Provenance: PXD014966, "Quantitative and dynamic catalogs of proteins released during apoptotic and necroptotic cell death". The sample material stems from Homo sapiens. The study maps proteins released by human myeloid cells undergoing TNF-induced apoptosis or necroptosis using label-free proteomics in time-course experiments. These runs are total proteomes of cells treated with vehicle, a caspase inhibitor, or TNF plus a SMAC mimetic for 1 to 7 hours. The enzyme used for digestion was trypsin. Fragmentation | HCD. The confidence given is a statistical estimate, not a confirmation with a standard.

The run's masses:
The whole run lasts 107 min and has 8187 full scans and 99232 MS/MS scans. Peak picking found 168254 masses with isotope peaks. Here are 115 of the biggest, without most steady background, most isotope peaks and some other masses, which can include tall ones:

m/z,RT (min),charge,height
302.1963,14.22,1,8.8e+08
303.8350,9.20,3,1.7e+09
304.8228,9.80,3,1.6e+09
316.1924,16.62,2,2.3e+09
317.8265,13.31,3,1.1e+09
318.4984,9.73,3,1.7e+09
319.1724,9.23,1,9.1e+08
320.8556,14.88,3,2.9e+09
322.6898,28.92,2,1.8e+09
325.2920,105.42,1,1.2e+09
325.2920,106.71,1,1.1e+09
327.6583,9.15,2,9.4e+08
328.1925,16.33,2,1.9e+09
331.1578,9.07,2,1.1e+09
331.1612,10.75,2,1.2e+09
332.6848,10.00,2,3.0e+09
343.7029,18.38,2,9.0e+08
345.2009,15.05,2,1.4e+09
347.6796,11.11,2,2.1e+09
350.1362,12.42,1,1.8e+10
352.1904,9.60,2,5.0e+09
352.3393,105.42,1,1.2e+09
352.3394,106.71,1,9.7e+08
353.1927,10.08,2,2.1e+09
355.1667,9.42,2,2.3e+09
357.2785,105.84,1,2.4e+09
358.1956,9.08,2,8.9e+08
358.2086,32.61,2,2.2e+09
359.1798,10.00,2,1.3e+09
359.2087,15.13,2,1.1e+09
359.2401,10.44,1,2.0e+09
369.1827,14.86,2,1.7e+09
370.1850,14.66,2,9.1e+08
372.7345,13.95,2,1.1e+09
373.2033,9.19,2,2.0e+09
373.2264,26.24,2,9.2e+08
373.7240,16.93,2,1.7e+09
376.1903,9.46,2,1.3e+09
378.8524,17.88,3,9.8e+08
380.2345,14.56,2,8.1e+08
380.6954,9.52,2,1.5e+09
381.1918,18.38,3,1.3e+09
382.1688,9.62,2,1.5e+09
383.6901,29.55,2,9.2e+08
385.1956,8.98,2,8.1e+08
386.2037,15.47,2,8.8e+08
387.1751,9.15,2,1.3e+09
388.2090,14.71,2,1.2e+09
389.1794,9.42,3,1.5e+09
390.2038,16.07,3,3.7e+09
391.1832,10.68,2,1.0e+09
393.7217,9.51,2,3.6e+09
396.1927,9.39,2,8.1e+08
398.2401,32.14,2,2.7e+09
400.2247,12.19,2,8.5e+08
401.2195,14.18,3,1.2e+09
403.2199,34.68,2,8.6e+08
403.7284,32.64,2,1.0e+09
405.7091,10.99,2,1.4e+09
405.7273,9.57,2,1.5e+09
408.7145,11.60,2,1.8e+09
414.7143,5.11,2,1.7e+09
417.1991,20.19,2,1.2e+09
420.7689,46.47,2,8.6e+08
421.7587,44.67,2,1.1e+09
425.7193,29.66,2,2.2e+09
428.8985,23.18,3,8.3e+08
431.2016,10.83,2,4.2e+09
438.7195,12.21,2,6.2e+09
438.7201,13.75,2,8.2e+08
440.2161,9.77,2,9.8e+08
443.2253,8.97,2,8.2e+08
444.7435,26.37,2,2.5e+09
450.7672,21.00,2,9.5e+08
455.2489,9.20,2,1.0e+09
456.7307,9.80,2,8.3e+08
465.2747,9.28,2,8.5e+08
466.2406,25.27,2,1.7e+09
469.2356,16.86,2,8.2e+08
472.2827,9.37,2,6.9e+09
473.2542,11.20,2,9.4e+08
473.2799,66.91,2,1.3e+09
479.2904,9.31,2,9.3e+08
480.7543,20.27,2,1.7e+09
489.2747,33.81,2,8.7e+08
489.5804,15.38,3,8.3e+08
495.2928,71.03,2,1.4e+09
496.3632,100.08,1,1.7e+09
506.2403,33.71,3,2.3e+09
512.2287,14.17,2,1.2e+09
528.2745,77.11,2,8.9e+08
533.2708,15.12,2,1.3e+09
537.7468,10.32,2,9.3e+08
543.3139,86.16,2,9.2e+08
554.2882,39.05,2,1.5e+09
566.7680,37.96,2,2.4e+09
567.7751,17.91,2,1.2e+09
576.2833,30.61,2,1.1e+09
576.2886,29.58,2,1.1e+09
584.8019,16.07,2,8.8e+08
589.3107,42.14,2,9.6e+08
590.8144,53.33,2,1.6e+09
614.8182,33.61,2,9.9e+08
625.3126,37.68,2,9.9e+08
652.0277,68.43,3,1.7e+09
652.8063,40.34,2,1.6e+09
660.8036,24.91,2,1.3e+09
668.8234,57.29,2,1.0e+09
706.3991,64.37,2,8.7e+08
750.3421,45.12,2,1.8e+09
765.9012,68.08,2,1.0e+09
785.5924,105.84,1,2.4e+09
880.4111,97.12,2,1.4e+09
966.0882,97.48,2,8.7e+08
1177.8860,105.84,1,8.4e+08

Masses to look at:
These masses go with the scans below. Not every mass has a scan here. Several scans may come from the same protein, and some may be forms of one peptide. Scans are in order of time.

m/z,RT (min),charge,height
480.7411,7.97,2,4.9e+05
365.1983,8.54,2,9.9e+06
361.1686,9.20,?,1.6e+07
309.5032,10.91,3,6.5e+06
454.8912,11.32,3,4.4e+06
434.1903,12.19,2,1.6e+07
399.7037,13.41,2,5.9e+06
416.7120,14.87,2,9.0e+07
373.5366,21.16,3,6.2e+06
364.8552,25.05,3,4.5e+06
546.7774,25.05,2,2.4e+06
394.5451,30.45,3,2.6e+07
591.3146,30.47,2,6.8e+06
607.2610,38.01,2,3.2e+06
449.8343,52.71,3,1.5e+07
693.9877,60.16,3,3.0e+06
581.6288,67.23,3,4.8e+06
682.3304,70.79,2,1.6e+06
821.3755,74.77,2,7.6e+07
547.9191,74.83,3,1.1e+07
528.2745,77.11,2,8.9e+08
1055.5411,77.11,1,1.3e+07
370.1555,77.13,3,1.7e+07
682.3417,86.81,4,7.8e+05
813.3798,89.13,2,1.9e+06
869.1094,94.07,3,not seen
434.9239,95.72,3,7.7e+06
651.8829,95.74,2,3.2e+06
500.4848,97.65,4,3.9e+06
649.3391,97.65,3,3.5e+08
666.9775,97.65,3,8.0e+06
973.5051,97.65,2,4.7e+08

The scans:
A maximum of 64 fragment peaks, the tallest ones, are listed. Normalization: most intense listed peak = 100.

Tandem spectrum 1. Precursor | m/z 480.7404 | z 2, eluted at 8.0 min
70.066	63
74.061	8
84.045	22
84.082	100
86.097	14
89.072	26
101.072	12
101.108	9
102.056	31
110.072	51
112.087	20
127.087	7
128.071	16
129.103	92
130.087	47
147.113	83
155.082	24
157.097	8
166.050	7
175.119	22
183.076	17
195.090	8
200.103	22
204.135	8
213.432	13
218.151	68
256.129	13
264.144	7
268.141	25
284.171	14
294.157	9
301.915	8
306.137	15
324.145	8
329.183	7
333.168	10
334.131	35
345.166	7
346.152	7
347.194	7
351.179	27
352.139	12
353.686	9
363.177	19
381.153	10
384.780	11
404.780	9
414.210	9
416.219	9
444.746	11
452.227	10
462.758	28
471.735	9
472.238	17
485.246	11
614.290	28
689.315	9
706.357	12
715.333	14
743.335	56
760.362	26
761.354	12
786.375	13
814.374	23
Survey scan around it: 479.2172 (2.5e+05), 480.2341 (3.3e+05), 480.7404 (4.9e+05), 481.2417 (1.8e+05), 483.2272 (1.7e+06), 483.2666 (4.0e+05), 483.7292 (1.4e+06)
Putative peptide: LSEFHEAK, probability 25%; something else, probability 75%
Source protein: Neurite extension and migration factor (NEXMIF, Q5QGS0), if the peptide is right
Explained peaks: 147.11 = y1, 218.15 = y2, 347.19 = y3, 760.36 = y6, 614.29 = b5, 743.34 = b6, 814.37 = b7, 129.10 = y1-H2O, 130.09 = y1-NH3, 329.18 = y3-H2O, 786.38 = a7, 471.74 = prec-H2O++, 84.05 = Imm-E-H2O, 84.08 = Imm-K-NH3, 86.10 = Imm-L/I, 101.11 = Imm-K, 102.06 = Imm-E, 110.07 = Imm-H

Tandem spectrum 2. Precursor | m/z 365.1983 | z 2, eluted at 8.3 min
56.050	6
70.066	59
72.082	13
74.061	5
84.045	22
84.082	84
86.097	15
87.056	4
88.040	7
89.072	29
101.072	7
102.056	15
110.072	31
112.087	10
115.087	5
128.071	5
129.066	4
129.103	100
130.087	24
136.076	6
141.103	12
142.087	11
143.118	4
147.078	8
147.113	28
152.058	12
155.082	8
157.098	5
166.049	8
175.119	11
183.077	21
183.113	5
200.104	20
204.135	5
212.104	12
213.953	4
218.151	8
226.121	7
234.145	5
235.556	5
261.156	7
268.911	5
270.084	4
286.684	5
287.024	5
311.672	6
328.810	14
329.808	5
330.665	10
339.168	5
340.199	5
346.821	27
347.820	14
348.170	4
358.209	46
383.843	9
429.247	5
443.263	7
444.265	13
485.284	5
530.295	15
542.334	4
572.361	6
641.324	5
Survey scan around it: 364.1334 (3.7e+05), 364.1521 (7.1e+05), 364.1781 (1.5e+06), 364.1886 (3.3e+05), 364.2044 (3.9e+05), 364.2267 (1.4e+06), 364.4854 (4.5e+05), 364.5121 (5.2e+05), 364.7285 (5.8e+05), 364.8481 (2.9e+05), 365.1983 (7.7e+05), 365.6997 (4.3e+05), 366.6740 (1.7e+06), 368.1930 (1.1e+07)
Putative peptide: AQTAPNK, probability 98%
Source protein: Alanine--tRNA ligase, cytoplasmic (AARS1, P49588)
Explained peaks: 147.11 = y1, 261.16 = y2, 358.21 = y3, 429.25 = y4, 530.30 = y5, 200.10 = b2, 129.10 = y1-H2O, 130.09 = y1-NH3, 340.20 = y3-H2O, 641.32 = y6-NH3, 183.08 = b2-NH3, 70.07 = Imm-P, 74.06 = Imm-T, 84.05 = Imm-Q-NH3, 84.08 = Imm-K-NH3, 87.06 = Imm-N, 101.07 = Imm-Q

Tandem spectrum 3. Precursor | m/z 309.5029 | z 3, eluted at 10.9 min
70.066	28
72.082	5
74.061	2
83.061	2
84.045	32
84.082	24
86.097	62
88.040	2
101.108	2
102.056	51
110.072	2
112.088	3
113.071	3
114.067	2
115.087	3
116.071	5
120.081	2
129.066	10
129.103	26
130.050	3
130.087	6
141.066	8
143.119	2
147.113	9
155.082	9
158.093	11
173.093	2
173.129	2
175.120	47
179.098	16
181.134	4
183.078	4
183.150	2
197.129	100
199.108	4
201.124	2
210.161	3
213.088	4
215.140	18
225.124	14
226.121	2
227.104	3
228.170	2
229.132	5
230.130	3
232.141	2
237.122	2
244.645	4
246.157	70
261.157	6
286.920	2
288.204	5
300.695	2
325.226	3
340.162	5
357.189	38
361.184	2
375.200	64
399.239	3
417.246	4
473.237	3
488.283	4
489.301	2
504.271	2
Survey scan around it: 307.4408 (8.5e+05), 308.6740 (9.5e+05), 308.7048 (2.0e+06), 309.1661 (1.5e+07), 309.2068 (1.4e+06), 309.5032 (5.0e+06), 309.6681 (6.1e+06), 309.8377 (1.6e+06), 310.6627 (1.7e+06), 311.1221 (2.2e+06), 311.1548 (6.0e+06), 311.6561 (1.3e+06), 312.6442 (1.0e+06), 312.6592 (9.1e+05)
Putative peptide: no reliable match

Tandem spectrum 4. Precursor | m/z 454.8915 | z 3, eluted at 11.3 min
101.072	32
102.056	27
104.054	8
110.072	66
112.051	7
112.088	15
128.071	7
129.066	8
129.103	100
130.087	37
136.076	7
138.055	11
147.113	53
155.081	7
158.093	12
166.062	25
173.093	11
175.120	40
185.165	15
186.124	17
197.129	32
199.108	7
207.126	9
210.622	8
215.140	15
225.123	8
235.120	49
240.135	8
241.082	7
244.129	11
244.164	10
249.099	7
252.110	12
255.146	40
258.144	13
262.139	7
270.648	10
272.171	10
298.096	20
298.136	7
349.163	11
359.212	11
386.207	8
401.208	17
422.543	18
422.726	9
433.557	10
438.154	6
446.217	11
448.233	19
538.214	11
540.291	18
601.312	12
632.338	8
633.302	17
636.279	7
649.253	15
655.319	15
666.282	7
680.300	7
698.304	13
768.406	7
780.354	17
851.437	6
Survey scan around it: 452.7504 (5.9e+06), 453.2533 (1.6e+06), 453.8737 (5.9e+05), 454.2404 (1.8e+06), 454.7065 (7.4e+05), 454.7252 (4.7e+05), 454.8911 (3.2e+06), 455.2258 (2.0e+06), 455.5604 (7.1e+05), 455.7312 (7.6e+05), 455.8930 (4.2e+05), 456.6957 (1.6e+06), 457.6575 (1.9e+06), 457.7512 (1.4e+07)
Putative peptide: PHNVM[Oxidation]IDHQQK, probability 99%
Source protein: Casein kinase II subunit alpha' (CSNK2A2, P19784)
Explained peaks: 147.11 = y1, 540.29 = y4, 270.65 = y4++, 655.32 = y5, 768.41 = y6, 633.30 = y10++, 422.54 = y10+++, 235.12 = b2, 349.16 = b3, 448.23 = b4, 298.14 = b5++, 129.10 = y1-H2O, 130.09 = y1-NH3, 258.14 = y2-NH3, 386.21 = y3-NH3, 262.14 = y4-NH3++, 851.44 = y7-CH4SO, 601.31 = y10-CH4SO++, 207.13 = a2, 433.56 = prec-CH4SO+++, 101.07 = Imm-Q, 104.05 = Imm-M, 110.07 = Imm-H

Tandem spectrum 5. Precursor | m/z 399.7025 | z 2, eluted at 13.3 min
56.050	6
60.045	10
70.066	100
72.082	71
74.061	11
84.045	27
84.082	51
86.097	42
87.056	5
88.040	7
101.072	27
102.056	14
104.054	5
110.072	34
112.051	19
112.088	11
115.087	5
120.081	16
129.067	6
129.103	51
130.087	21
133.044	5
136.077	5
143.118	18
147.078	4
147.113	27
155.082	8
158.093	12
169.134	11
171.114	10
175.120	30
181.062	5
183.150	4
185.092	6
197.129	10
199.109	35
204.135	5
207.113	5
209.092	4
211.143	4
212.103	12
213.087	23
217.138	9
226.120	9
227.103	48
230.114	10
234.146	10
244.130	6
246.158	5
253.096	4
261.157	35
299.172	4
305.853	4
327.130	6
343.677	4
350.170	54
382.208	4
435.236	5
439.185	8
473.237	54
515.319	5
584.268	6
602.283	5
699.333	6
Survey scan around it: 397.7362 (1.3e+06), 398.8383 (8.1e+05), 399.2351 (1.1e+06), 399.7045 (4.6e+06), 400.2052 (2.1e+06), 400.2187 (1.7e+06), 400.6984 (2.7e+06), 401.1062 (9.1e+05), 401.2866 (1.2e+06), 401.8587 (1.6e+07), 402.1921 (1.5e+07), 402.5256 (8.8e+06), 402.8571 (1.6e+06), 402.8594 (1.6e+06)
Putative peptide: VPEPDNK, probability 99%
Source protein: DNA topoisomerase 1 (TOP1, P11387)
Explained peaks: 147.11 = y1, 261.16 = y2, 473.24 = y4, 602.28 = y5, 699.33 = y6, 350.17 = y6++, 197.13 = b2, 129.10 = y1-H2O, 130.09 = y1-NH3, 244.13 = y2-NH3, 584.27 = y5-H2O, 169.13 = a2, 327.13 = int(PDN), 439.19 = int(PEPD), 70.07 = Imm-P, 72.08 = Imm-V, 84.05 = Imm-E-H2O, 84.08 = Imm-K-NH3, 87.06 = Imm-N, 88.04 = Imm-D, 102.06 = Imm-E

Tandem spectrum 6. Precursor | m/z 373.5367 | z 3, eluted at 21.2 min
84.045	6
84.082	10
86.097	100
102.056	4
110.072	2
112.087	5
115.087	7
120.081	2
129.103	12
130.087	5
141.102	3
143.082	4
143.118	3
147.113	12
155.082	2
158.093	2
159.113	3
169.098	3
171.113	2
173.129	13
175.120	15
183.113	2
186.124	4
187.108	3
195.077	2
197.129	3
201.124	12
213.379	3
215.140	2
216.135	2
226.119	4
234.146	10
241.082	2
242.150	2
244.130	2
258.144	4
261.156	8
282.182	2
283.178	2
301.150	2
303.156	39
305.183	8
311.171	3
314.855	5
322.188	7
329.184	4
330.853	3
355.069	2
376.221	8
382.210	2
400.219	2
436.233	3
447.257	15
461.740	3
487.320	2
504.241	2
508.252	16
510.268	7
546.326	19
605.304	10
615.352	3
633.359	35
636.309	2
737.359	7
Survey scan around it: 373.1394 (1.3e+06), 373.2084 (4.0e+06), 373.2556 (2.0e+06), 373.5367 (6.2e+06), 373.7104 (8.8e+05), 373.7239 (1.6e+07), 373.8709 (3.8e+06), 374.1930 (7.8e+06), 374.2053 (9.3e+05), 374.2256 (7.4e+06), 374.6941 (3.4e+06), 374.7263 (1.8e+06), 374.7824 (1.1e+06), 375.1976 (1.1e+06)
Putative peptide: VPK[Carbamidomethyl]TAENFR, probability 40%; something else, probability 60%
Source protein: Peptidyl-prolyl cis-trans isomerase A (PPIA, P62937) (or a close relative), if the peptide is right
Explained peaks: 175.12 = y1, 322.19 = y2, 436.23 = y3, 636.31 = y5, 737.36 = y6, 461.74 = y7++, 510.27 = y8++, 197.13 = b2, 242.15 = b4++, 158.09 = y1-NH3, 183.11 = b3-NH3++, 84.05 = Imm-E-H2O, 102.06 = Imm-E, 112.09 = Imm-R-NH3, 120.08 = Imm-F

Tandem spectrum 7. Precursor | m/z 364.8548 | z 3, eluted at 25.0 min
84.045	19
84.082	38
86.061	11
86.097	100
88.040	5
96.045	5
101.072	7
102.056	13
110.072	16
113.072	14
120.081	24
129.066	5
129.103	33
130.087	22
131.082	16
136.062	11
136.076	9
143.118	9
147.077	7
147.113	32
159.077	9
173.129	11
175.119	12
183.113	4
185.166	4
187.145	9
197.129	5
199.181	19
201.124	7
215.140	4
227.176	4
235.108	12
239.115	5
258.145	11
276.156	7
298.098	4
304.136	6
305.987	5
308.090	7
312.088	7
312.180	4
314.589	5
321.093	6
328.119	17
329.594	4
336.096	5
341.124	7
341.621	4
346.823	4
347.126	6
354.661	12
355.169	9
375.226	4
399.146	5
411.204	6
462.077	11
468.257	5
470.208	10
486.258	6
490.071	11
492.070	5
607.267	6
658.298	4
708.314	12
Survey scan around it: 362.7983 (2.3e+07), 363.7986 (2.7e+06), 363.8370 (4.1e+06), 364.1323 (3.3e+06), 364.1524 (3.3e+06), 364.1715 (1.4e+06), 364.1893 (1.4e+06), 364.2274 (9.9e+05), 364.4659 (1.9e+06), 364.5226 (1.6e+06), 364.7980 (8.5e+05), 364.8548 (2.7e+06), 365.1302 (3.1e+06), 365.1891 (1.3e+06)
Putative peptide: GTLITHC[Carbamidomethyl]YK, probability 99%
Source protein: HEAT repeat-containing protein 1 (HEATR1, Q9H583)
Explained peaks: 147.11 = y1, 470.21 = y3, 607.27 = y4, 304.14 = y4++, 708.31 = y5, 354.66 = y5++, 411.20 = y6++, 159.08 = b2, 312.18 = b6++, 129.10 = y1-H2O, 130.09 = y1-NH3, 147.08 = y2-NH3++, 131.08 = a2, 399.15 = int(THC[Carbamidomethyl]), 84.08 = Imm-K-NH3, 86.10 = Imm-L/I, 110.07 = Imm-H, 136.08 = Imm-Y

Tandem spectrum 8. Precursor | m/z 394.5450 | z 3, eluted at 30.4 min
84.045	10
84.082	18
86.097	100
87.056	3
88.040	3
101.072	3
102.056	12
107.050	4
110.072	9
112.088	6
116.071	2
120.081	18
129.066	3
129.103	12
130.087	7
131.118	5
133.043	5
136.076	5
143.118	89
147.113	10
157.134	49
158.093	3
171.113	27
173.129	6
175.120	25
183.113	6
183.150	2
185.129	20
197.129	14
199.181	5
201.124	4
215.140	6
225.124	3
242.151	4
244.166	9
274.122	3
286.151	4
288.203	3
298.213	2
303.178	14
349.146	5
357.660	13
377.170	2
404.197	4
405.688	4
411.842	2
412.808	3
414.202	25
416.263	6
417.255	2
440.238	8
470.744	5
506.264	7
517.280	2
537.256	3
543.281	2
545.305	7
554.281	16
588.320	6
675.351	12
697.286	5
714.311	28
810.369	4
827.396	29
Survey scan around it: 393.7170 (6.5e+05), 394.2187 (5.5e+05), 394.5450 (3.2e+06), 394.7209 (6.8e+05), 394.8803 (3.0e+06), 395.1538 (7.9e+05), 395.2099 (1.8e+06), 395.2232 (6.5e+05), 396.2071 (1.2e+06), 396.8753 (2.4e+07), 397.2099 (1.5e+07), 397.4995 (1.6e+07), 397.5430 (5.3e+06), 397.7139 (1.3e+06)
Putative peptide: AVAILC[Carbamidomethyl]NHQR, probability 99%
Source protein: DNA topoisomerase 1 (TOP1, P11387)
Explained peaks: 175.12 = y1, 303.18 = y2, 440.24 = y3, 554.28 = y4, 714.31 = y5, 357.66 = y5++, 827.40 = y6, 414.20 = y6++, 470.74 = y7++, 506.26 = y8++, 171.11 = b2, 242.15 = b3, 158.09 = y1-NH3, 286.15 = y2-NH3, 537.26 = y4-NH3, 697.29 = y5-NH3, 349.15 = y5-NH3++, 810.37 = y6-NH3, 405.69 = y6-NH3++, 143.12 = a2, 157.13 = int(AI-CO), 185.13 = int(AI), 274.12 = int(LC[Carbamidomethyl]), 298.21 = int(AIL), 84.05 = Imm-Q-NH3, 86.10 = Imm-L/I, 87.06 = Imm-N, 101.07 = Imm-Q, 110.07 = Imm-H, 112.09 = Imm-R-NH3, 133.04 = Imm-C(cam)

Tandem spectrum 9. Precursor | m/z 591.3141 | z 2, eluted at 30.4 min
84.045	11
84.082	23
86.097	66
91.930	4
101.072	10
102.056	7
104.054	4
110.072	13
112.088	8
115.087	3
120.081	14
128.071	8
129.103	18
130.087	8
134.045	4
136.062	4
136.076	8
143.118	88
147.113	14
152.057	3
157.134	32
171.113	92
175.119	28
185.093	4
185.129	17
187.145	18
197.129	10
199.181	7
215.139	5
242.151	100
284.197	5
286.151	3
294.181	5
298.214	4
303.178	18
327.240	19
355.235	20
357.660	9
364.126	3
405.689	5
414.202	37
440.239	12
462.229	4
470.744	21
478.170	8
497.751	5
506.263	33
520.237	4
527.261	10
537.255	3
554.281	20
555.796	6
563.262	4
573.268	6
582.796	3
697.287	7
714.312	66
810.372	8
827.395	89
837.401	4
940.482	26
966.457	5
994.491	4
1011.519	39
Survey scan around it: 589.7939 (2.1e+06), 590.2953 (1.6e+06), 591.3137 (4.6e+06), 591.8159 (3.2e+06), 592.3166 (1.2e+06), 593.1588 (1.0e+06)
The same neutral mass as scan 8, in a different charge state and at about the same time. Recurring here: that scan's y3, y4, y5, y5++, y6, y6++, y7++ and y8++.
Putative peptide: AVAILC[Carbamidomethyl]NHQR, probability 99%
Source protein: DNA topoisomerase 1 (TOP1, P11387)
Explained peaks: 175.12 = y1, 303.18 = y2, 440.24 = y3, 554.28 = y4, 714.31 = y5, 357.66 = y5++, 827.40 = y6, 414.20 = y6++, 940.48 = y7, 470.74 = y7++, 1011.52 = y8, 506.26 = y8++, 555.80 = y9++, 171.11 = b2, 242.15 = b3, 355.24 = b4, 286.15 = y2-NH3, 537.26 = y4-NH3, 697.29 = y5-NH3, 810.37 = y6-NH3, 405.69 = y6-NH3++, 462.23 = y7-NH3++, 994.49 = y8-NH3, 497.75 = y8-NH3++, 143.12 = a2, 327.24 = a4, 157.13 = int(AI-CO), 185.13 = int(AI), 284.20 = int(VAI), 298.21 = int(AIL), 84.05 = Imm-Q-NH3, 86.10 = Imm-L/I, 101.07 = Imm-Q, 110.07 = Imm-H, 112.09 = Imm-R-NH3

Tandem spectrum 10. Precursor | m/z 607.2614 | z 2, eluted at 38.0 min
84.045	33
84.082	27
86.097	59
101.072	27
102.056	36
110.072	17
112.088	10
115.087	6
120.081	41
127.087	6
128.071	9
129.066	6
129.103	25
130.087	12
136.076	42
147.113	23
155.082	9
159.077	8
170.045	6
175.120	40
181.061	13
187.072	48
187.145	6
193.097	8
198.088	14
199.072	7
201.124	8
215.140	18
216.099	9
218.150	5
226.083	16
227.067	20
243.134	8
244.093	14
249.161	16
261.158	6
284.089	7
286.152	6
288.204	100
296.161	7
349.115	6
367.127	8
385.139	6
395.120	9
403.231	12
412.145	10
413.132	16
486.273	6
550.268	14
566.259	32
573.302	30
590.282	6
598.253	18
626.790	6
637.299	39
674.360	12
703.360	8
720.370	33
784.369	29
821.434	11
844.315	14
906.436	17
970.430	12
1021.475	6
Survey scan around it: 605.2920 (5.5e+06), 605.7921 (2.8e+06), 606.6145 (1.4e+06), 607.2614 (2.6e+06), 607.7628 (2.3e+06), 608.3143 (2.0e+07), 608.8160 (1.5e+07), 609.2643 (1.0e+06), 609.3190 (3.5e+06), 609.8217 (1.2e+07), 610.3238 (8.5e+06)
Putative peptide: QDGEFSM[Oxidation]DLR, probability 99%
Source protein: Profilin-1 (PFN1, P07737)
Explained peaks: 175.12 = y1, 288.20 = y2, 403.23 = y3, 550.27 = y4, 637.30 = y5, 784.37 = y6, 970.43 = y8, 244.09 = b2, 573.30 = y5-CH4SO, 720.37 = y6-CH4SO, 906.44 = y8-CH4SO, 226.08 = b2-H2O, 227.07 = b2-NH3, 284.09 = b3-NH3, 412.15 = b4-H2O, 413.13 = b4-NH3, 101.07 = a1, 216.10 = a2, 598.25 = prec-H2O++, 159.08 = int(GE-CO), 187.07 = int(GE), 84.05 = Imm-E-H2O, 86.10 = Imm-L/I, 102.06 = Imm-E, 112.09 = Imm-R-NH3, 120.08 = Imm-F

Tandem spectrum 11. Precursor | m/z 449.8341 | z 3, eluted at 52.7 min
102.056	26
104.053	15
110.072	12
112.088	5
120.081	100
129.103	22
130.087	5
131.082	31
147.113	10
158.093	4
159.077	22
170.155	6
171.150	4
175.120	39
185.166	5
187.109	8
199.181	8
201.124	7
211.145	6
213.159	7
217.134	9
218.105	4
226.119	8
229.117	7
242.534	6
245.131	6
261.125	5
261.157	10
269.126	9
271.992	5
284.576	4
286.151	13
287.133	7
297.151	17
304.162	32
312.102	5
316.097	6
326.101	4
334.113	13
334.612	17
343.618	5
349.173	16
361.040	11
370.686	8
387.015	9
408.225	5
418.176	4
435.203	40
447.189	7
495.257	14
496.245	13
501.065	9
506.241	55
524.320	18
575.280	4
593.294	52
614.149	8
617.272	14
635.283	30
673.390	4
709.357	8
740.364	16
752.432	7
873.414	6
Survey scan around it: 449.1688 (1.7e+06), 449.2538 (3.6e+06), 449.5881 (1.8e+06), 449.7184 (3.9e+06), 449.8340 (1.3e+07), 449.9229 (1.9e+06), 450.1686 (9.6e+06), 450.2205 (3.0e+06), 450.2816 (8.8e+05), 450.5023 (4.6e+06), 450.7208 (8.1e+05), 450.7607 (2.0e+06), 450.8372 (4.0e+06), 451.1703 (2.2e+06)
Putative peptide: EGM[Oxidation]NIVEAMER + an iron(III) ion in place of three protons (+52.911 Da) (site open), probability 90%
Source protein: Peptidyl-prolyl cis-trans isomerase A (PPIA, P62937)
Explained peaks: 175.12 = y1, 304.16 = y2, 435.20 = y3, 218.11 = y3++, 506.24 = y4, 635.28 = y5, 387.02 = b3, 501.07 = b4, 614.15 = b5, 158.09 = y1-NH3, 286.15 = y2-H2O, 287.13 = y2-NH3, 418.18 = y3-NH3, 617.27 = y5-H2O, 102.06 = Imm-E, 104.05 = Imm-M, 112.09 = Imm-R-NH3

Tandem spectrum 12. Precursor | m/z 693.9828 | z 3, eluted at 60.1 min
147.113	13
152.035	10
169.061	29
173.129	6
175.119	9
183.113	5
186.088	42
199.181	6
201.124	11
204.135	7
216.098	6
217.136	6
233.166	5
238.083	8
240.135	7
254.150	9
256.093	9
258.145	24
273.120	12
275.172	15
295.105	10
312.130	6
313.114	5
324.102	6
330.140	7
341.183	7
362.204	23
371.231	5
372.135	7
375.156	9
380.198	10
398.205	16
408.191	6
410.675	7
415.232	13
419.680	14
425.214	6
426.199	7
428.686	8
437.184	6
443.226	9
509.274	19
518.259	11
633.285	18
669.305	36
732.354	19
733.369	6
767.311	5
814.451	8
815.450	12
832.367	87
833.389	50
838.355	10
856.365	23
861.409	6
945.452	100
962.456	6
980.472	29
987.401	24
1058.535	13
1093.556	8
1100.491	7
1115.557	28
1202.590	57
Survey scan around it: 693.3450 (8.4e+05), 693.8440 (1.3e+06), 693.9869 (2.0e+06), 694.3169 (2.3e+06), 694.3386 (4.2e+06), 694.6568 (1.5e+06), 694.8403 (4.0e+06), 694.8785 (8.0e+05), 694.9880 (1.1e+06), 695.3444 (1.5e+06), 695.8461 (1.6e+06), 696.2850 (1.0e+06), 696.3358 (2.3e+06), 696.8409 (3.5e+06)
Putative peptide: M[Oxidation]HSPQTSAMLFTVDNEAGK, probability 90%
Source protein: Alanine--tRNA ligase, cytoplasmic (AARS1, P49588)
Explained peaks: 147.11 = y1, 204.14 = y2, 275.17 = y3, 518.26 = y5, 633.29 = y6, 732.35 = y7, 980.47 = y9, 1093.56 = y10, 372.14 = b3, 856.37 = b8, 428.69 = b8++, 987.40 = b9, 1100.49 = b10, 258.15 = y3-NH3, 962.46 = y9-H2O, 767.31 = b7-H2O, 838.36 = b8-H2O, 419.68 = b8-H2O++
Probably mixed in: GQSGIIYC[Carbamidomethyl]FSQK (2+), giving 186.09 = b2, 273.12 = b3, 330.14 = b4, 362.20 = y3, 443.23 = b5, 509.27 = y4, 669.31 = y5, 832.37 = y6, 945.45 = y7, 1058.54 = y8, 1115.56 = y9, 1202.59 = y10

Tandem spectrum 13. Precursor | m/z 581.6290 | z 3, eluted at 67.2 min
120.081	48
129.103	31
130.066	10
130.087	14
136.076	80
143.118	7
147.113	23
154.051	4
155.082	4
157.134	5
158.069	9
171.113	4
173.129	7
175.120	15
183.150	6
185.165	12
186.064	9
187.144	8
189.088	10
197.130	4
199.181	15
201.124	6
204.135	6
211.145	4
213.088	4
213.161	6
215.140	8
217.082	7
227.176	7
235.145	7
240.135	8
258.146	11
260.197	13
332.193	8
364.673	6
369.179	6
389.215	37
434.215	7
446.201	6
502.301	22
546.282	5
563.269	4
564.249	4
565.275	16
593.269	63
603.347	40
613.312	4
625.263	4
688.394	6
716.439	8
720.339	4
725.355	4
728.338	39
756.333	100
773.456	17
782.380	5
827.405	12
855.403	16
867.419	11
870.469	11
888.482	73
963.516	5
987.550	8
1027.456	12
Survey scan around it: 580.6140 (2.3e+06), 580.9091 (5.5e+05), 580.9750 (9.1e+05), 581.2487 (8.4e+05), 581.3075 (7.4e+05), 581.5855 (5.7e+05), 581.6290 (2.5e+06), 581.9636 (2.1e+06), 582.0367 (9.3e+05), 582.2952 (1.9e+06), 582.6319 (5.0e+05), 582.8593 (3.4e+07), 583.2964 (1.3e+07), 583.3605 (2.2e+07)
Putative peptide: DRSSFYVN[Deamidated]GLTLGGQK, probability 99%
Source protein: Profilin-1 (PFN1, P07737)
Explained peaks: 147.11 = y1, 332.19 = y3, 389.22 = y4, 502.30 = y5, 603.35 = y6, 716.44 = y7, 773.46 = y8, 888.48 = y9, 987.55 = y10, 446.20 = b4, 593.27 = b5, 756.33 = b6, 855.40 = b7, 1027.46 = b9, 129.10 = y1-H2O, 130.09 = y1-NH3, 258.15 = y2-NH3, 870.47 = y9-H2O, 565.28 = a5, 728.34 = a6, 827.41 = a7, 143.12 = int(GL-CO), 171.11 = int(GL), 187.14 = int(LT-CO), 197.13 = int(LT-H2O), 215.14 = int(LT), 120.08 = Imm-F, 136.08 = Imm-Y

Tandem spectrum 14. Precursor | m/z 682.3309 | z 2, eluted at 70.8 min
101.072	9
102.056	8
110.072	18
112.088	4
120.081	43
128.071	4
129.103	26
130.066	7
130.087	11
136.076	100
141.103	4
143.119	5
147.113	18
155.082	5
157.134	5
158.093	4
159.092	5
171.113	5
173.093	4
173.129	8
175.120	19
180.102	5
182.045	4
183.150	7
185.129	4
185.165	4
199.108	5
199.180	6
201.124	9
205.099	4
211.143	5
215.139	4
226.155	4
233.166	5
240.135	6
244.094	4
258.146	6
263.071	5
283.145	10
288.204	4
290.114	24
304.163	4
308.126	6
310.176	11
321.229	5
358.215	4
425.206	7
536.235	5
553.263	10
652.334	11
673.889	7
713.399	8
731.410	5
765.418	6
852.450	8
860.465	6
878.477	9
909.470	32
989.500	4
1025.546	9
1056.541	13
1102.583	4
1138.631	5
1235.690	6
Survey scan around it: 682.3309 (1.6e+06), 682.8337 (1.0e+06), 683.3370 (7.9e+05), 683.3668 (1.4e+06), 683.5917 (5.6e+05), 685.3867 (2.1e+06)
Putative peptide: GSYFGSLVQDYK, probability 99%
Source protein: Ras and Rab interactor 3 (RIN3, Q8TB24)
Explained peaks: 147.11 = y1, 310.18 = y2, 425.21 = y3, 553.26 = y4, 652.33 = y5, 765.42 = y6, 852.45 = y7, 909.47 = y8, 1056.54 = y9, 308.13 = b3, 129.10 = y1-H2O, 130.09 = y1-NH3, 536.24 = y4-NH3, 290.11 = b3-H2O, 173.13 = int(SL-CO), 201.12 = int(SL), 205.10 = int(FG), 240.14 = int(GSL-H2O), 244.09 = int(QD), 258.15 = int(GSL), 101.07 = Imm-Q, 120.08 = Imm-F, 136.08 = Imm-Y
Probably mixed in: KPLFFGEGTVLR (2+), giving 175.12 = y1, 226.16 = b2, 288.20 = y2, 731.41 = y7, 878.48 = y8, 1025.55 = y9, 1138.63 = y10, 1235.69 = y11

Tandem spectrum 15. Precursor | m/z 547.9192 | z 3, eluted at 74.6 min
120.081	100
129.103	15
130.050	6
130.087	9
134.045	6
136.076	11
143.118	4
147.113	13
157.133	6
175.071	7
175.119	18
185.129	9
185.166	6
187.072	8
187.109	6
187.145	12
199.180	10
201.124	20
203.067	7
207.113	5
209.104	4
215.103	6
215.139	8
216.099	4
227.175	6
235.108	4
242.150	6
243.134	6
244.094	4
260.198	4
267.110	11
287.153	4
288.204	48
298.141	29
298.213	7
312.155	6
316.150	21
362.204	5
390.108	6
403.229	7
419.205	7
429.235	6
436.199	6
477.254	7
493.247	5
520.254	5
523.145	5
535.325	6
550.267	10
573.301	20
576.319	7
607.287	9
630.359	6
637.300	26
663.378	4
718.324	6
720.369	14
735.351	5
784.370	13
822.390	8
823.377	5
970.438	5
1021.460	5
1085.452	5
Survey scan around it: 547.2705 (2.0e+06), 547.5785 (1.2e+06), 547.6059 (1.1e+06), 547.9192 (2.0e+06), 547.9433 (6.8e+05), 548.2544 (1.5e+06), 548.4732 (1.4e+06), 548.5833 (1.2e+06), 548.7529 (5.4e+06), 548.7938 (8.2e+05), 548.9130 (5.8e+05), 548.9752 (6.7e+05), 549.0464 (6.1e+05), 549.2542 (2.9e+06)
Against scan 10, the neutral mass is about 428.23 Da heavier. Recurring here: scan 10's y1, y2, y3, y4, y5, y6 and y8.
Putative peptide: DSLLQDGEFSM[Oxidation]DLR, probability 99%
Source protein: Profilin-1 (PFN1, P07737)
Explained peaks: 175.12 = y1, 288.20 = y2, 403.23 = y3, 550.27 = y4, 637.30 = y5, 784.37 = y6, 970.44 = y8, 1085.45 = y9, 203.07 = b2, 316.15 = b3, 429.24 = b4, 573.30 = y5-CH4SO, 720.37 = y6-CH4SO, 1021.46 = y9-CH4SO, 298.14 = b3-H2O, 175.07 = a2, 187.07 = int(GE), 199.18 = int(LL-CO), 201.12 = int(SL), 207.11 = int(FS-CO), 216.10 = int(QD-CO), 227.18 = int(LL), 235.11 = int(FS), 242.15 = int(LQ), 244.09 = int(QD), 120.08 = Imm-F

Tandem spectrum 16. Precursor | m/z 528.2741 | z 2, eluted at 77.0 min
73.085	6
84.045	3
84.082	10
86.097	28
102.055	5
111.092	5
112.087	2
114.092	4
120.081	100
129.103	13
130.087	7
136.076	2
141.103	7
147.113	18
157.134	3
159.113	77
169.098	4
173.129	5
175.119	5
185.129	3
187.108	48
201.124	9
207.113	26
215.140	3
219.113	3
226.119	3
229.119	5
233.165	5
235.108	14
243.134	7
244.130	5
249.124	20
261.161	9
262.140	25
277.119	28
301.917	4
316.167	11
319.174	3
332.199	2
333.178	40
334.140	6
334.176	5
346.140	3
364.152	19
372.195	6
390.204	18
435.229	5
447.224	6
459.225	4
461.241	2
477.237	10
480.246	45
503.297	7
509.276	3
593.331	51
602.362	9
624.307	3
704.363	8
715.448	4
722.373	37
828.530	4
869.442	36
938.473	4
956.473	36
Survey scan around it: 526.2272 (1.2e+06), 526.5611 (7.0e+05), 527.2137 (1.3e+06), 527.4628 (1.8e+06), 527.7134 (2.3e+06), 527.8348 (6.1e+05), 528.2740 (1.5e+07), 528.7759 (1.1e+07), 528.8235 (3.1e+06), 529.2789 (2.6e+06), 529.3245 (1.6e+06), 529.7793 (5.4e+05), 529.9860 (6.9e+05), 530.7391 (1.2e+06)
Putative peptide: VSFELFADK, probability 99%
Source protein: Peptidyl-prolyl cis-trans isomerase A (PPIA, P62937)
Explained peaks: 147.11 = y1, 262.14 = y2, 333.18 = y3, 480.25 = y4, 593.33 = y5, 722.37 = y6, 869.44 = y7, 435.23 = y7++, 956.47 = y8, 187.11 = b2, 334.18 = b3, 129.10 = y1-H2O, 130.09 = y1-NH3, 244.13 = y2-H2O, 704.36 = y6-H2O, 938.47 = y8-H2O, 169.10 = b2-H2O, 316.17 = b3-H2O, 159.11 = a2, 207.11 = int(SF-CO), 215.14 = int(EL-CO), 219.11 = int(FA), 233.17 = int(LF-CO), 235.11 = int(SF), 243.13 = int(EL), 249.12 = int(FE-CO), 261.16 = int(LF), 277.12 = int(FE), 332.20 = int(LFA), 334.14 = int(FAD), 346.14 = int(SFE-H2O), 364.15 = int(SFE), 372.20 = int(FEL-H2O), 390.20 = int(FEL), 447.22 = int(LFAD), 461.24 = int(ELFA), 477.24 = int(SFEL), 84.05 = Imm-E-H2O, 84.08 = Imm-K-NH3, 86.10 = Imm-L/I, 102.06 = Imm-E, 120.08 = Imm-F
Probably mixed in: EVLLVALGSR (2+), giving 175.12 = y1, 229.12 = b2, 319.17 = y3, 503.30 = y5, 602.36 = y6, 715.45 = y7, 828.53 = y8

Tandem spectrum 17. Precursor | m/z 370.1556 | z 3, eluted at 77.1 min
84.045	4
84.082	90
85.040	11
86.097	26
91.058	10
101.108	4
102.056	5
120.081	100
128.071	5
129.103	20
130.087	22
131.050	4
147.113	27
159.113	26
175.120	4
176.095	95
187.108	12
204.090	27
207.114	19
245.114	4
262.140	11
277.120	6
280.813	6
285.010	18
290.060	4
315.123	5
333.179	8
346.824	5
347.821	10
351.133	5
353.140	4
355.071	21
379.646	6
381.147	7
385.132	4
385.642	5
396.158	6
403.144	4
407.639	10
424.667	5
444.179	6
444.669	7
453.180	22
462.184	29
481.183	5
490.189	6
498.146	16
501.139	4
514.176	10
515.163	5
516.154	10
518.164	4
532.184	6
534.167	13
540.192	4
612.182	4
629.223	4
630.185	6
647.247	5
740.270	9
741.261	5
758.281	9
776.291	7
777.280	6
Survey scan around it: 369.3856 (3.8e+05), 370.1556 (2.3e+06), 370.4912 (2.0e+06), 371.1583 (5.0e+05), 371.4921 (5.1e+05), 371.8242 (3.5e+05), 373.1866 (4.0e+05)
Against scan 16, the neutral mass is about 52.91 Da heavier. The peaks in common include that scan's b2, y1, y2 and y3.
Putative peptide: VSFELFADK plus an iron(III) ion in place of three protons (+52.911 Da), site not determined, probability 65%; something else, probability 35%
Source protein: Peptidyl-prolyl cis-trans isomerase A (PPIA, P62937), if the peptide is right
Explained peaks: 147.11 = y1, 262.14 = y2, 333.18 = y3, 187.11 = b2, 629.22 = b5, 776.29 = b6, 129.10 = y1-H2O, 130.09 = y1-NH3, 245.11 = y2-NH3, 758.28 = b6-H2O, 159.11 = a2, 84.08 = Imm-K-NH3, 86.10 = Imm-L/I, 101.11 = Imm-K, 120.08 = Imm-F

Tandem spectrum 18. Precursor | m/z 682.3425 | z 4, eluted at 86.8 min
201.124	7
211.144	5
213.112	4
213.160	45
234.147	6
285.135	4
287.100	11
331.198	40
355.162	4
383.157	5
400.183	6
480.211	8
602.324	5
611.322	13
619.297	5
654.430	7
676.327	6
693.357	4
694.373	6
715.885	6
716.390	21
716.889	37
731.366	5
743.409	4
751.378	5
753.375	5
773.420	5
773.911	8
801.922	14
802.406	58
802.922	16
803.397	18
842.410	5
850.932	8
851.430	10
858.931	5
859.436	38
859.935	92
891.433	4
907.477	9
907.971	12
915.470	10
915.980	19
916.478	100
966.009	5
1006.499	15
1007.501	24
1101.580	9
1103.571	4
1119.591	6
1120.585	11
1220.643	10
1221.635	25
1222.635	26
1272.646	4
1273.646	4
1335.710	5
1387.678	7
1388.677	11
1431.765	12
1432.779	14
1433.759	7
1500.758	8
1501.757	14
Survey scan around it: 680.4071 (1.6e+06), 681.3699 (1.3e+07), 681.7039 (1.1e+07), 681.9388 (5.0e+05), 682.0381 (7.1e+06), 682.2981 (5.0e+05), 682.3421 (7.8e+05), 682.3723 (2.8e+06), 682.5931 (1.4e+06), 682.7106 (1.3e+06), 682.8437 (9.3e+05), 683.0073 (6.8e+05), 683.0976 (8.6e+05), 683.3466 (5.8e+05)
Putative peptide: FHIHLYNQDSLIAC[Carbamidomethyl]VLPYHETR, probability 60%; something else, probability 40%
Source protein: HEAT repeat-containing protein 1 (HEATR1, Q9H583), if the peptide is right
Explained peaks: 915.47 = y7, 731.37 = y18+++, 285.14 = b2, 619.30 = b10-H2O++, 676.33 = b11-NH3++

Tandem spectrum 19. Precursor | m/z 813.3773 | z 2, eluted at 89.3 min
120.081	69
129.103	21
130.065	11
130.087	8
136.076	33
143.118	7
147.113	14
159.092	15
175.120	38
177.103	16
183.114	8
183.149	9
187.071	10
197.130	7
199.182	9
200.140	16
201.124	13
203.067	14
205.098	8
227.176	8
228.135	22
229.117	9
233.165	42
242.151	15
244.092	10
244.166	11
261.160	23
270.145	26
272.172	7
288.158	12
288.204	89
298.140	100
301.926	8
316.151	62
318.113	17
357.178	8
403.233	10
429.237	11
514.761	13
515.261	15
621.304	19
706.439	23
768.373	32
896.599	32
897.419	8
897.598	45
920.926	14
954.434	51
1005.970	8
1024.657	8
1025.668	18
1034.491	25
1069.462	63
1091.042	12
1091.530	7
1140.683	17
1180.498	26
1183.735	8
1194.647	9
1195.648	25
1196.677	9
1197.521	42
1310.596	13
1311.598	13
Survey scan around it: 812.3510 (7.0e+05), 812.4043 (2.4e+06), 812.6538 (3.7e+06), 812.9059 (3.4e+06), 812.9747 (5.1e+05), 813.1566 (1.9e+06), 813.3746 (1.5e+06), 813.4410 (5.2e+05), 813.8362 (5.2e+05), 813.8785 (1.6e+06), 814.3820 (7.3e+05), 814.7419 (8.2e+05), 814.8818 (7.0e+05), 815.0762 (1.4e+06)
Against scan 15, this peptide measures about 16.00 Da lighter. The peaks in common include that scan's b2, b3, b4, y1, y2 and y3. Moved by the same mass: that scan's y5 to 621.30, y6 to 768.37, y8 to 954.43, y9 to 1069.46.
Putative peptide: DSLLQDGEFSMDLR, probability 99%
Source protein: Profilin-1 (PFN1, P07737)
Explained peaks: 175.12 = y1, 288.20 = y2, 403.23 = y3, 621.30 = y5, 768.37 = y6, 897.42 = y7, 954.43 = y8, 1069.46 = y9, 1197.52 = y10, 1310.60 = y11, 203.07 = b2, 316.15 = b3, 429.24 = b4, 1180.50 = y10-NH3, 298.14 = b3-H2O, 288.16 = a3, 183.11 = int(SL-H2O), 187.07 = int(GE), 199.18 = int(LL-CO), 201.12 = int(SL), 227.18 = int(LL), 229.12 = int(DL), 242.15 = int(LQ), 244.09 = int(QD), 357.18 = int(LQD), 120.08 = Imm-F, 1311.60 = y11 isotope

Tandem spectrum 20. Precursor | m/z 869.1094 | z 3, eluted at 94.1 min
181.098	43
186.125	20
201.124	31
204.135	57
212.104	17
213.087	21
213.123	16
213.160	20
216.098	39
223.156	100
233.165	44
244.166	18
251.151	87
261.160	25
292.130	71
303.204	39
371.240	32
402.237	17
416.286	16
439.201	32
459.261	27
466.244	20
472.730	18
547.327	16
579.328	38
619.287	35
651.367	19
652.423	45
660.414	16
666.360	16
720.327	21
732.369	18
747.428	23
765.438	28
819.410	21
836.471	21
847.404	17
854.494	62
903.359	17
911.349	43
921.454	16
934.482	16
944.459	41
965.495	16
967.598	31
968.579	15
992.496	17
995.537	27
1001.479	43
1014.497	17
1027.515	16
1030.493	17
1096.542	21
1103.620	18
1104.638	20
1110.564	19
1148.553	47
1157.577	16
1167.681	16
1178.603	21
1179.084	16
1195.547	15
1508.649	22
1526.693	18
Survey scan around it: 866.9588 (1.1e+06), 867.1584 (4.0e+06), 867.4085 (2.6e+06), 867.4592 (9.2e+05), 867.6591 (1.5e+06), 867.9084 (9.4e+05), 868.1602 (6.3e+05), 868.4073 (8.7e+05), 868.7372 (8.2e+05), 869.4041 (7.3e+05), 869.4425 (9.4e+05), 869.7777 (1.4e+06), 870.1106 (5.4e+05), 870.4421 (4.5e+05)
Putative peptide: YQFLADSDTSLM[Oxidation]LSLN[Deamidated]HPLAPVR, probability 25%; YQFLADSDTSLM[Oxidation]LSLNHPLAPVR picked at isotope +1, probability 10%; something else, probability 65%
Source protein: HEAT repeat-containing protein 1 (HEATR1, Q9H583), if the peptide is right
Explained peaks (first sequence): 371.24 = y3, 186.13 = y3++, 652.42 = y6, 1104.64 = y10, 934.48 = y17++, 1027.52 = y19++, 1157.58 = y21++, 292.13 = b2, 439.20 = b3, 720.33 = b6-H2O

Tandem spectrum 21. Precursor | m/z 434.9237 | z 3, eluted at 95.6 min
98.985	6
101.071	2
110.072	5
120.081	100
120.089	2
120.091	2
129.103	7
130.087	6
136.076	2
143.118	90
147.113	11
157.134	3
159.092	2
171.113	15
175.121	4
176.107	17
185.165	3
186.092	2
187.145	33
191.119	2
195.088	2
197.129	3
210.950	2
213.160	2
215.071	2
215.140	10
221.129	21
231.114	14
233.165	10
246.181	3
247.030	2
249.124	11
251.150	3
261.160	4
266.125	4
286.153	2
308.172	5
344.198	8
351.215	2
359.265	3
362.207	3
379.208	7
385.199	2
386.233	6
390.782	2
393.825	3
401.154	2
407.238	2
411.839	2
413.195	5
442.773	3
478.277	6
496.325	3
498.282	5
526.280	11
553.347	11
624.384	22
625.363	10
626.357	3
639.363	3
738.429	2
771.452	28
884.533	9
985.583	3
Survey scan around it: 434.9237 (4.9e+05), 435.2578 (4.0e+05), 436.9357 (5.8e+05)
Putative peptide: GLFTLFAGHLVK, probability 99%
Source protein: HEAT repeat-containing protein 1 (HEATR1, Q9H583)
Explained peaks: 147.11 = y1, 246.18 = y2, 359.27 = y3, 496.33 = y4, 553.35 = y5, 624.38 = y6, 771.45 = y7, 386.23 = y7++, 884.53 = y8, 442.77 = y8++, 985.58 = y9, 171.11 = b2, 129.10 = y1-H2O, 130.09 = y1-NH3, 143.12 = a2, 185.17 = int(LV-CO), 187.15 = int(TL-CO), 195.09 = int(GH), 197.13 = int(TL-H2O), 213.16 = int(LV), 215.14 = int(TL), 221.13 = int(FT-CO), 231.11 = int(FT-H2O), 233.17 = int(LF-CO), 249.12 = int(FT), 251.15 = int(HL), 261.16 = int(LF), 266.13 = int(AGH), 308.17 = int(GHL), 344.20 = int(LFT-H2O), 362.21 = int(LFT), 379.21 = int(AGHL), 407.24 = int(GHLV), 413.20 = int(FAGH), 110.07 = Imm-H, 120.08 = Imm-F

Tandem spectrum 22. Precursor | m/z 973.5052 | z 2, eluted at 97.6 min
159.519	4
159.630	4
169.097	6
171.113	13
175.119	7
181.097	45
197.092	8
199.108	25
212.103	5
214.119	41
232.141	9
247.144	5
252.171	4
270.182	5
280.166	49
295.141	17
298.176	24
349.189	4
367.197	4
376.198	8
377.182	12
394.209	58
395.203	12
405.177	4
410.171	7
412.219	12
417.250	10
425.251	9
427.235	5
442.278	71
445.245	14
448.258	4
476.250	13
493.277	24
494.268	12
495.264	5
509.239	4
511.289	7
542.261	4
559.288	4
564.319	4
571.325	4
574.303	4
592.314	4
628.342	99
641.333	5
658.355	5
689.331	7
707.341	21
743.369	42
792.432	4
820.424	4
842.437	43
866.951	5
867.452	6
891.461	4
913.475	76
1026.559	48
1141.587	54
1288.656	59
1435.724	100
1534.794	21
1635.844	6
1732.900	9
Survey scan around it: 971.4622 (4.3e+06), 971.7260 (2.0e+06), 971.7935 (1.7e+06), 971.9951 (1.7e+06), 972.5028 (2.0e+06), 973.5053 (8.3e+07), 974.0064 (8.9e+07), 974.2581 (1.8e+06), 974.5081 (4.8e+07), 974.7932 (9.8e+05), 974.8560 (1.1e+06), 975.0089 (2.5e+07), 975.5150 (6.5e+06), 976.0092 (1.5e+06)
Putative peptide: VNPTVFFDIAVDGEPLGR, probability 99%
Source protein: Peptidyl-prolyl cis-trans isomerase A (PPIA, P62937)
Explained peaks: 175.12 = y1, 232.14 = y2, 442.28 = y4, 571.33 = y5, 628.34 = y6, 743.37 = y7, 842.44 = y8, 913.48 = y9, 1026.56 = y10, 1141.59 = y11, 1288.66 = y12, 1435.72 = y13, 1534.79 = y14, 1635.84 = y15, 1732.90 = y16, 866.95 = y16++, 214.12 = b2, 412.22 = b4, 511.29 = b5, 658.36 = b6, 425.25 = y4-NH3, 197.09 = b2-NH3, 394.21 = b4-H2O, 493.28 = b5-H2O, 641.33 = b6-NH3, 171.11 = int(AV), 181.10 = int(PT-H2O), 199.11 = int(PT), 212.10 = int(NP), 247.14 = int(VF), 280.17 = int(PTV-H2O), 298.18 = int(PTV), 410.17 = int(FFD), 445.25 = int(PTVF), 495.26 = int(TVFF), 509.24 = int(VFFD), 592.31 = int(PTVFF), 707.34 = int(PTVFFD), 867.45 = y16++ isotope

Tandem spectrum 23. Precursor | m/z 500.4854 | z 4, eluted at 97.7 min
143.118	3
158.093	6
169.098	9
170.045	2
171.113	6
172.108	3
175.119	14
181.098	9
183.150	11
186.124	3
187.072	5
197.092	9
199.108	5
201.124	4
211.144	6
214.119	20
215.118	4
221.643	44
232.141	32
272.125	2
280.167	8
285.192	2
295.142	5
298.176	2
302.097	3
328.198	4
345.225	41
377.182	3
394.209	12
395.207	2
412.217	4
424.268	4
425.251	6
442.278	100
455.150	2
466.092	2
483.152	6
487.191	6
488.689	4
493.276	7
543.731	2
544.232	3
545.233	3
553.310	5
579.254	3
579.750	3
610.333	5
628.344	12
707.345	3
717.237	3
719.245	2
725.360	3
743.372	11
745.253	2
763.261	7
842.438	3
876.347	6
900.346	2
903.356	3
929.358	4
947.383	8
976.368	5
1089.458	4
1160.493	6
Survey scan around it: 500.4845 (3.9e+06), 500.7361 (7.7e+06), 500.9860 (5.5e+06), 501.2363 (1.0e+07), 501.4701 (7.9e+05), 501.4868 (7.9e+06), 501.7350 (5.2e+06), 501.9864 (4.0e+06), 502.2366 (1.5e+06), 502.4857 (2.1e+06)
Relative to scan 22, this peptide measures about 52.92 Da heavier. Recurring here: scan 22's b2, b4, y1, y2, y4, y6, y7 and y8.
Putative peptide: VNPTVFFDIAVDGEPLGR with an iron(III) ion in place of three protons (+52.911 Da) (unlocalised), probability 90%
Source protein: Peptidyl-prolyl cis-trans isomerase A (PPIA, P62937)
Explained peaks: 175.12 = y1, 232.14 = y2, 345.23 = y3, 442.28 = y4, 221.64 = y4++, 628.34 = y6, 743.37 = y7, 842.44 = y8, 214.12 = b2, 412.22 = b4, 158.09 = y1-NH3, 328.20 = y3-NH3, 424.27 = y4-H2O, 425.25 = y4-NH3, 553.31 = y5-H2O, 610.33 = y6-H2O, 725.36 = y7-H2O, 197.09 = b2-NH3, 394.21 = b4-H2O, 493.28 = b5-H2O, 186.12 = a2, 143.12 = int(AV-CO), 171.11 = int(AV), 181.10 = int(PT-H2O), 183.15 = int(PL-CO), 187.07 = int(GE), 199.11 = int(PT), 201.12 = int(TV), 211.14 = int(PL), 272.13 = int(VDG), 280.17 = int(PTV-H2O), 295.14 = int(FF), 298.18 = int(PTV), 302.10 = int(DGE)

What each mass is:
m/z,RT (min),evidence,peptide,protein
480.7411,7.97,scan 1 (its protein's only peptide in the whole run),LSEFHEAK (only a guess),"NEXMIF, if the peptide is right (rests on one peptide)"
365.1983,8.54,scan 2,AQTAPNK,AARS1
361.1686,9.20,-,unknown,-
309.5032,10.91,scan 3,unknown,-
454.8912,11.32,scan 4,PHNVM[Oxidation]IDHQQK,CSNK2A2
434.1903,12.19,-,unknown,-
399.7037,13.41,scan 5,VPEPDNK,TOP1
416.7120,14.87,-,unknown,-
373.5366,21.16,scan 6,VPK[Carbamidomethyl]TAENFR (only a guess),"PPIA (or a close relative), if the peptide is right"
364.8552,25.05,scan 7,GTLITHC[Carbamidomethyl]YK,HEATR1
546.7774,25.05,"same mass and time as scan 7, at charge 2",GTLITHC[Carbamidomethyl]YK,HEATR1
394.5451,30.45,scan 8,AVAILC[Carbamidomethyl]NHQR,TOP1
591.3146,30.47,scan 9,AVAILC[Carbamidomethyl]NHQR,TOP1
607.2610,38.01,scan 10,QDGEFSM[Oxidation]DLR,PFN1
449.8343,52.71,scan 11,"EGM[Oxidation]NIVEAMER and an iron(III) ion in place of three protons (+52.911 Da), position not fixed by the fragments",PPIA
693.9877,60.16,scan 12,M[Oxidation]HSPQTSAMLFTVDNEAGK,AARS1
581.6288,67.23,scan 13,DRSSFYVN[Deamidated]GLTLGGQK,PFN1
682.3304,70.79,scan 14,GSYFGSLVQDYK,RIN3
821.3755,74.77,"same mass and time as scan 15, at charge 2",DSLLQDGEFSM[Oxidation]DLR,PFN1
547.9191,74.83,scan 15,DSLLQDGEFSM[Oxidation]DLR,PFN1
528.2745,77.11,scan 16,VSFELFADK,PPIA
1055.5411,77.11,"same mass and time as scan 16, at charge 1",VSFELFADK,PPIA
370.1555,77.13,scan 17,VSFELFADK with an iron(III) ion in place of three protons (+52.911 Da); the site is not settled (uncertain),"PPIA, if the peptide is right"
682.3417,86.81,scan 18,FHIHLYNQDSLIAC[Carbamidomethyl]VLPYHETR (uncertain),"HEATR1, if the peptide is right"
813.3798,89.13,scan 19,DSLLQDGEFSMDLR,PFN1
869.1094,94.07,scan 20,YQFLADSDTSLM[Oxidation]LSLN[Deamidated]HPLAPVR (only a guess),"HEATR1, if the peptide is right"
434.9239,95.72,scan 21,GLFTLFAGHLVK,HEATR1
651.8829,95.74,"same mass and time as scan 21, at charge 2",GLFTLFAGHLVK,HEATR1
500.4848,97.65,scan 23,"VNPTVFFDIAVDGEPLGR plus an iron(III) ion in place of three protons (+52.911 Da), site not determined",PPIA
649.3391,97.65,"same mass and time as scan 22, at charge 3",VNPTVFFDIAVDGEPLGR,PPIA
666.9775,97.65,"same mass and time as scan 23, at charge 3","VNPTVFFDIAVDGEPLGR and an iron(III) ion in place of three protons (+52.911 Da), position not fixed by the fragments",PPIA
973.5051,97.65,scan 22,VNPTVFFDIAVDGEPLGR,PPIA

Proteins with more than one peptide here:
- Scans 2 and 12: 2 peptides of Alanine--tRNA ligase, cytoplasmic (AARS1, P49588). These scans cover residues 783-789 and 880-898 of its 968 residues.
- Scans 5, 8 and 9: 2 peptides of DNA topoisomerase 1 (TOP1, P11387). These scans cover residues 185-191 and 625-634 of its 765 residues.
- Scans 7 and 21: 2 peptides of HEAT repeat-containing protein 1 (HEATR1, Q9H583). These scans cover residues 176-184 and 1949-1960 of its 2144 residues. Scans 18 and 20 may belong here too.
- Scans 10, 13, 15 and 19: 3 peptides of Profilin-1 (PFN1, P07737). These scans cover residues 55-70 and 76-89 of its 140 residues.
- Scans 11, 16, 22 and 23: 3 peptides of Peptidyl-prolyl cis-trans isomerase A (PPIA, P62937). These scans cover residues 2-28 and 134-144 of its 165 residues. Scans 6 and 17 may belong here too.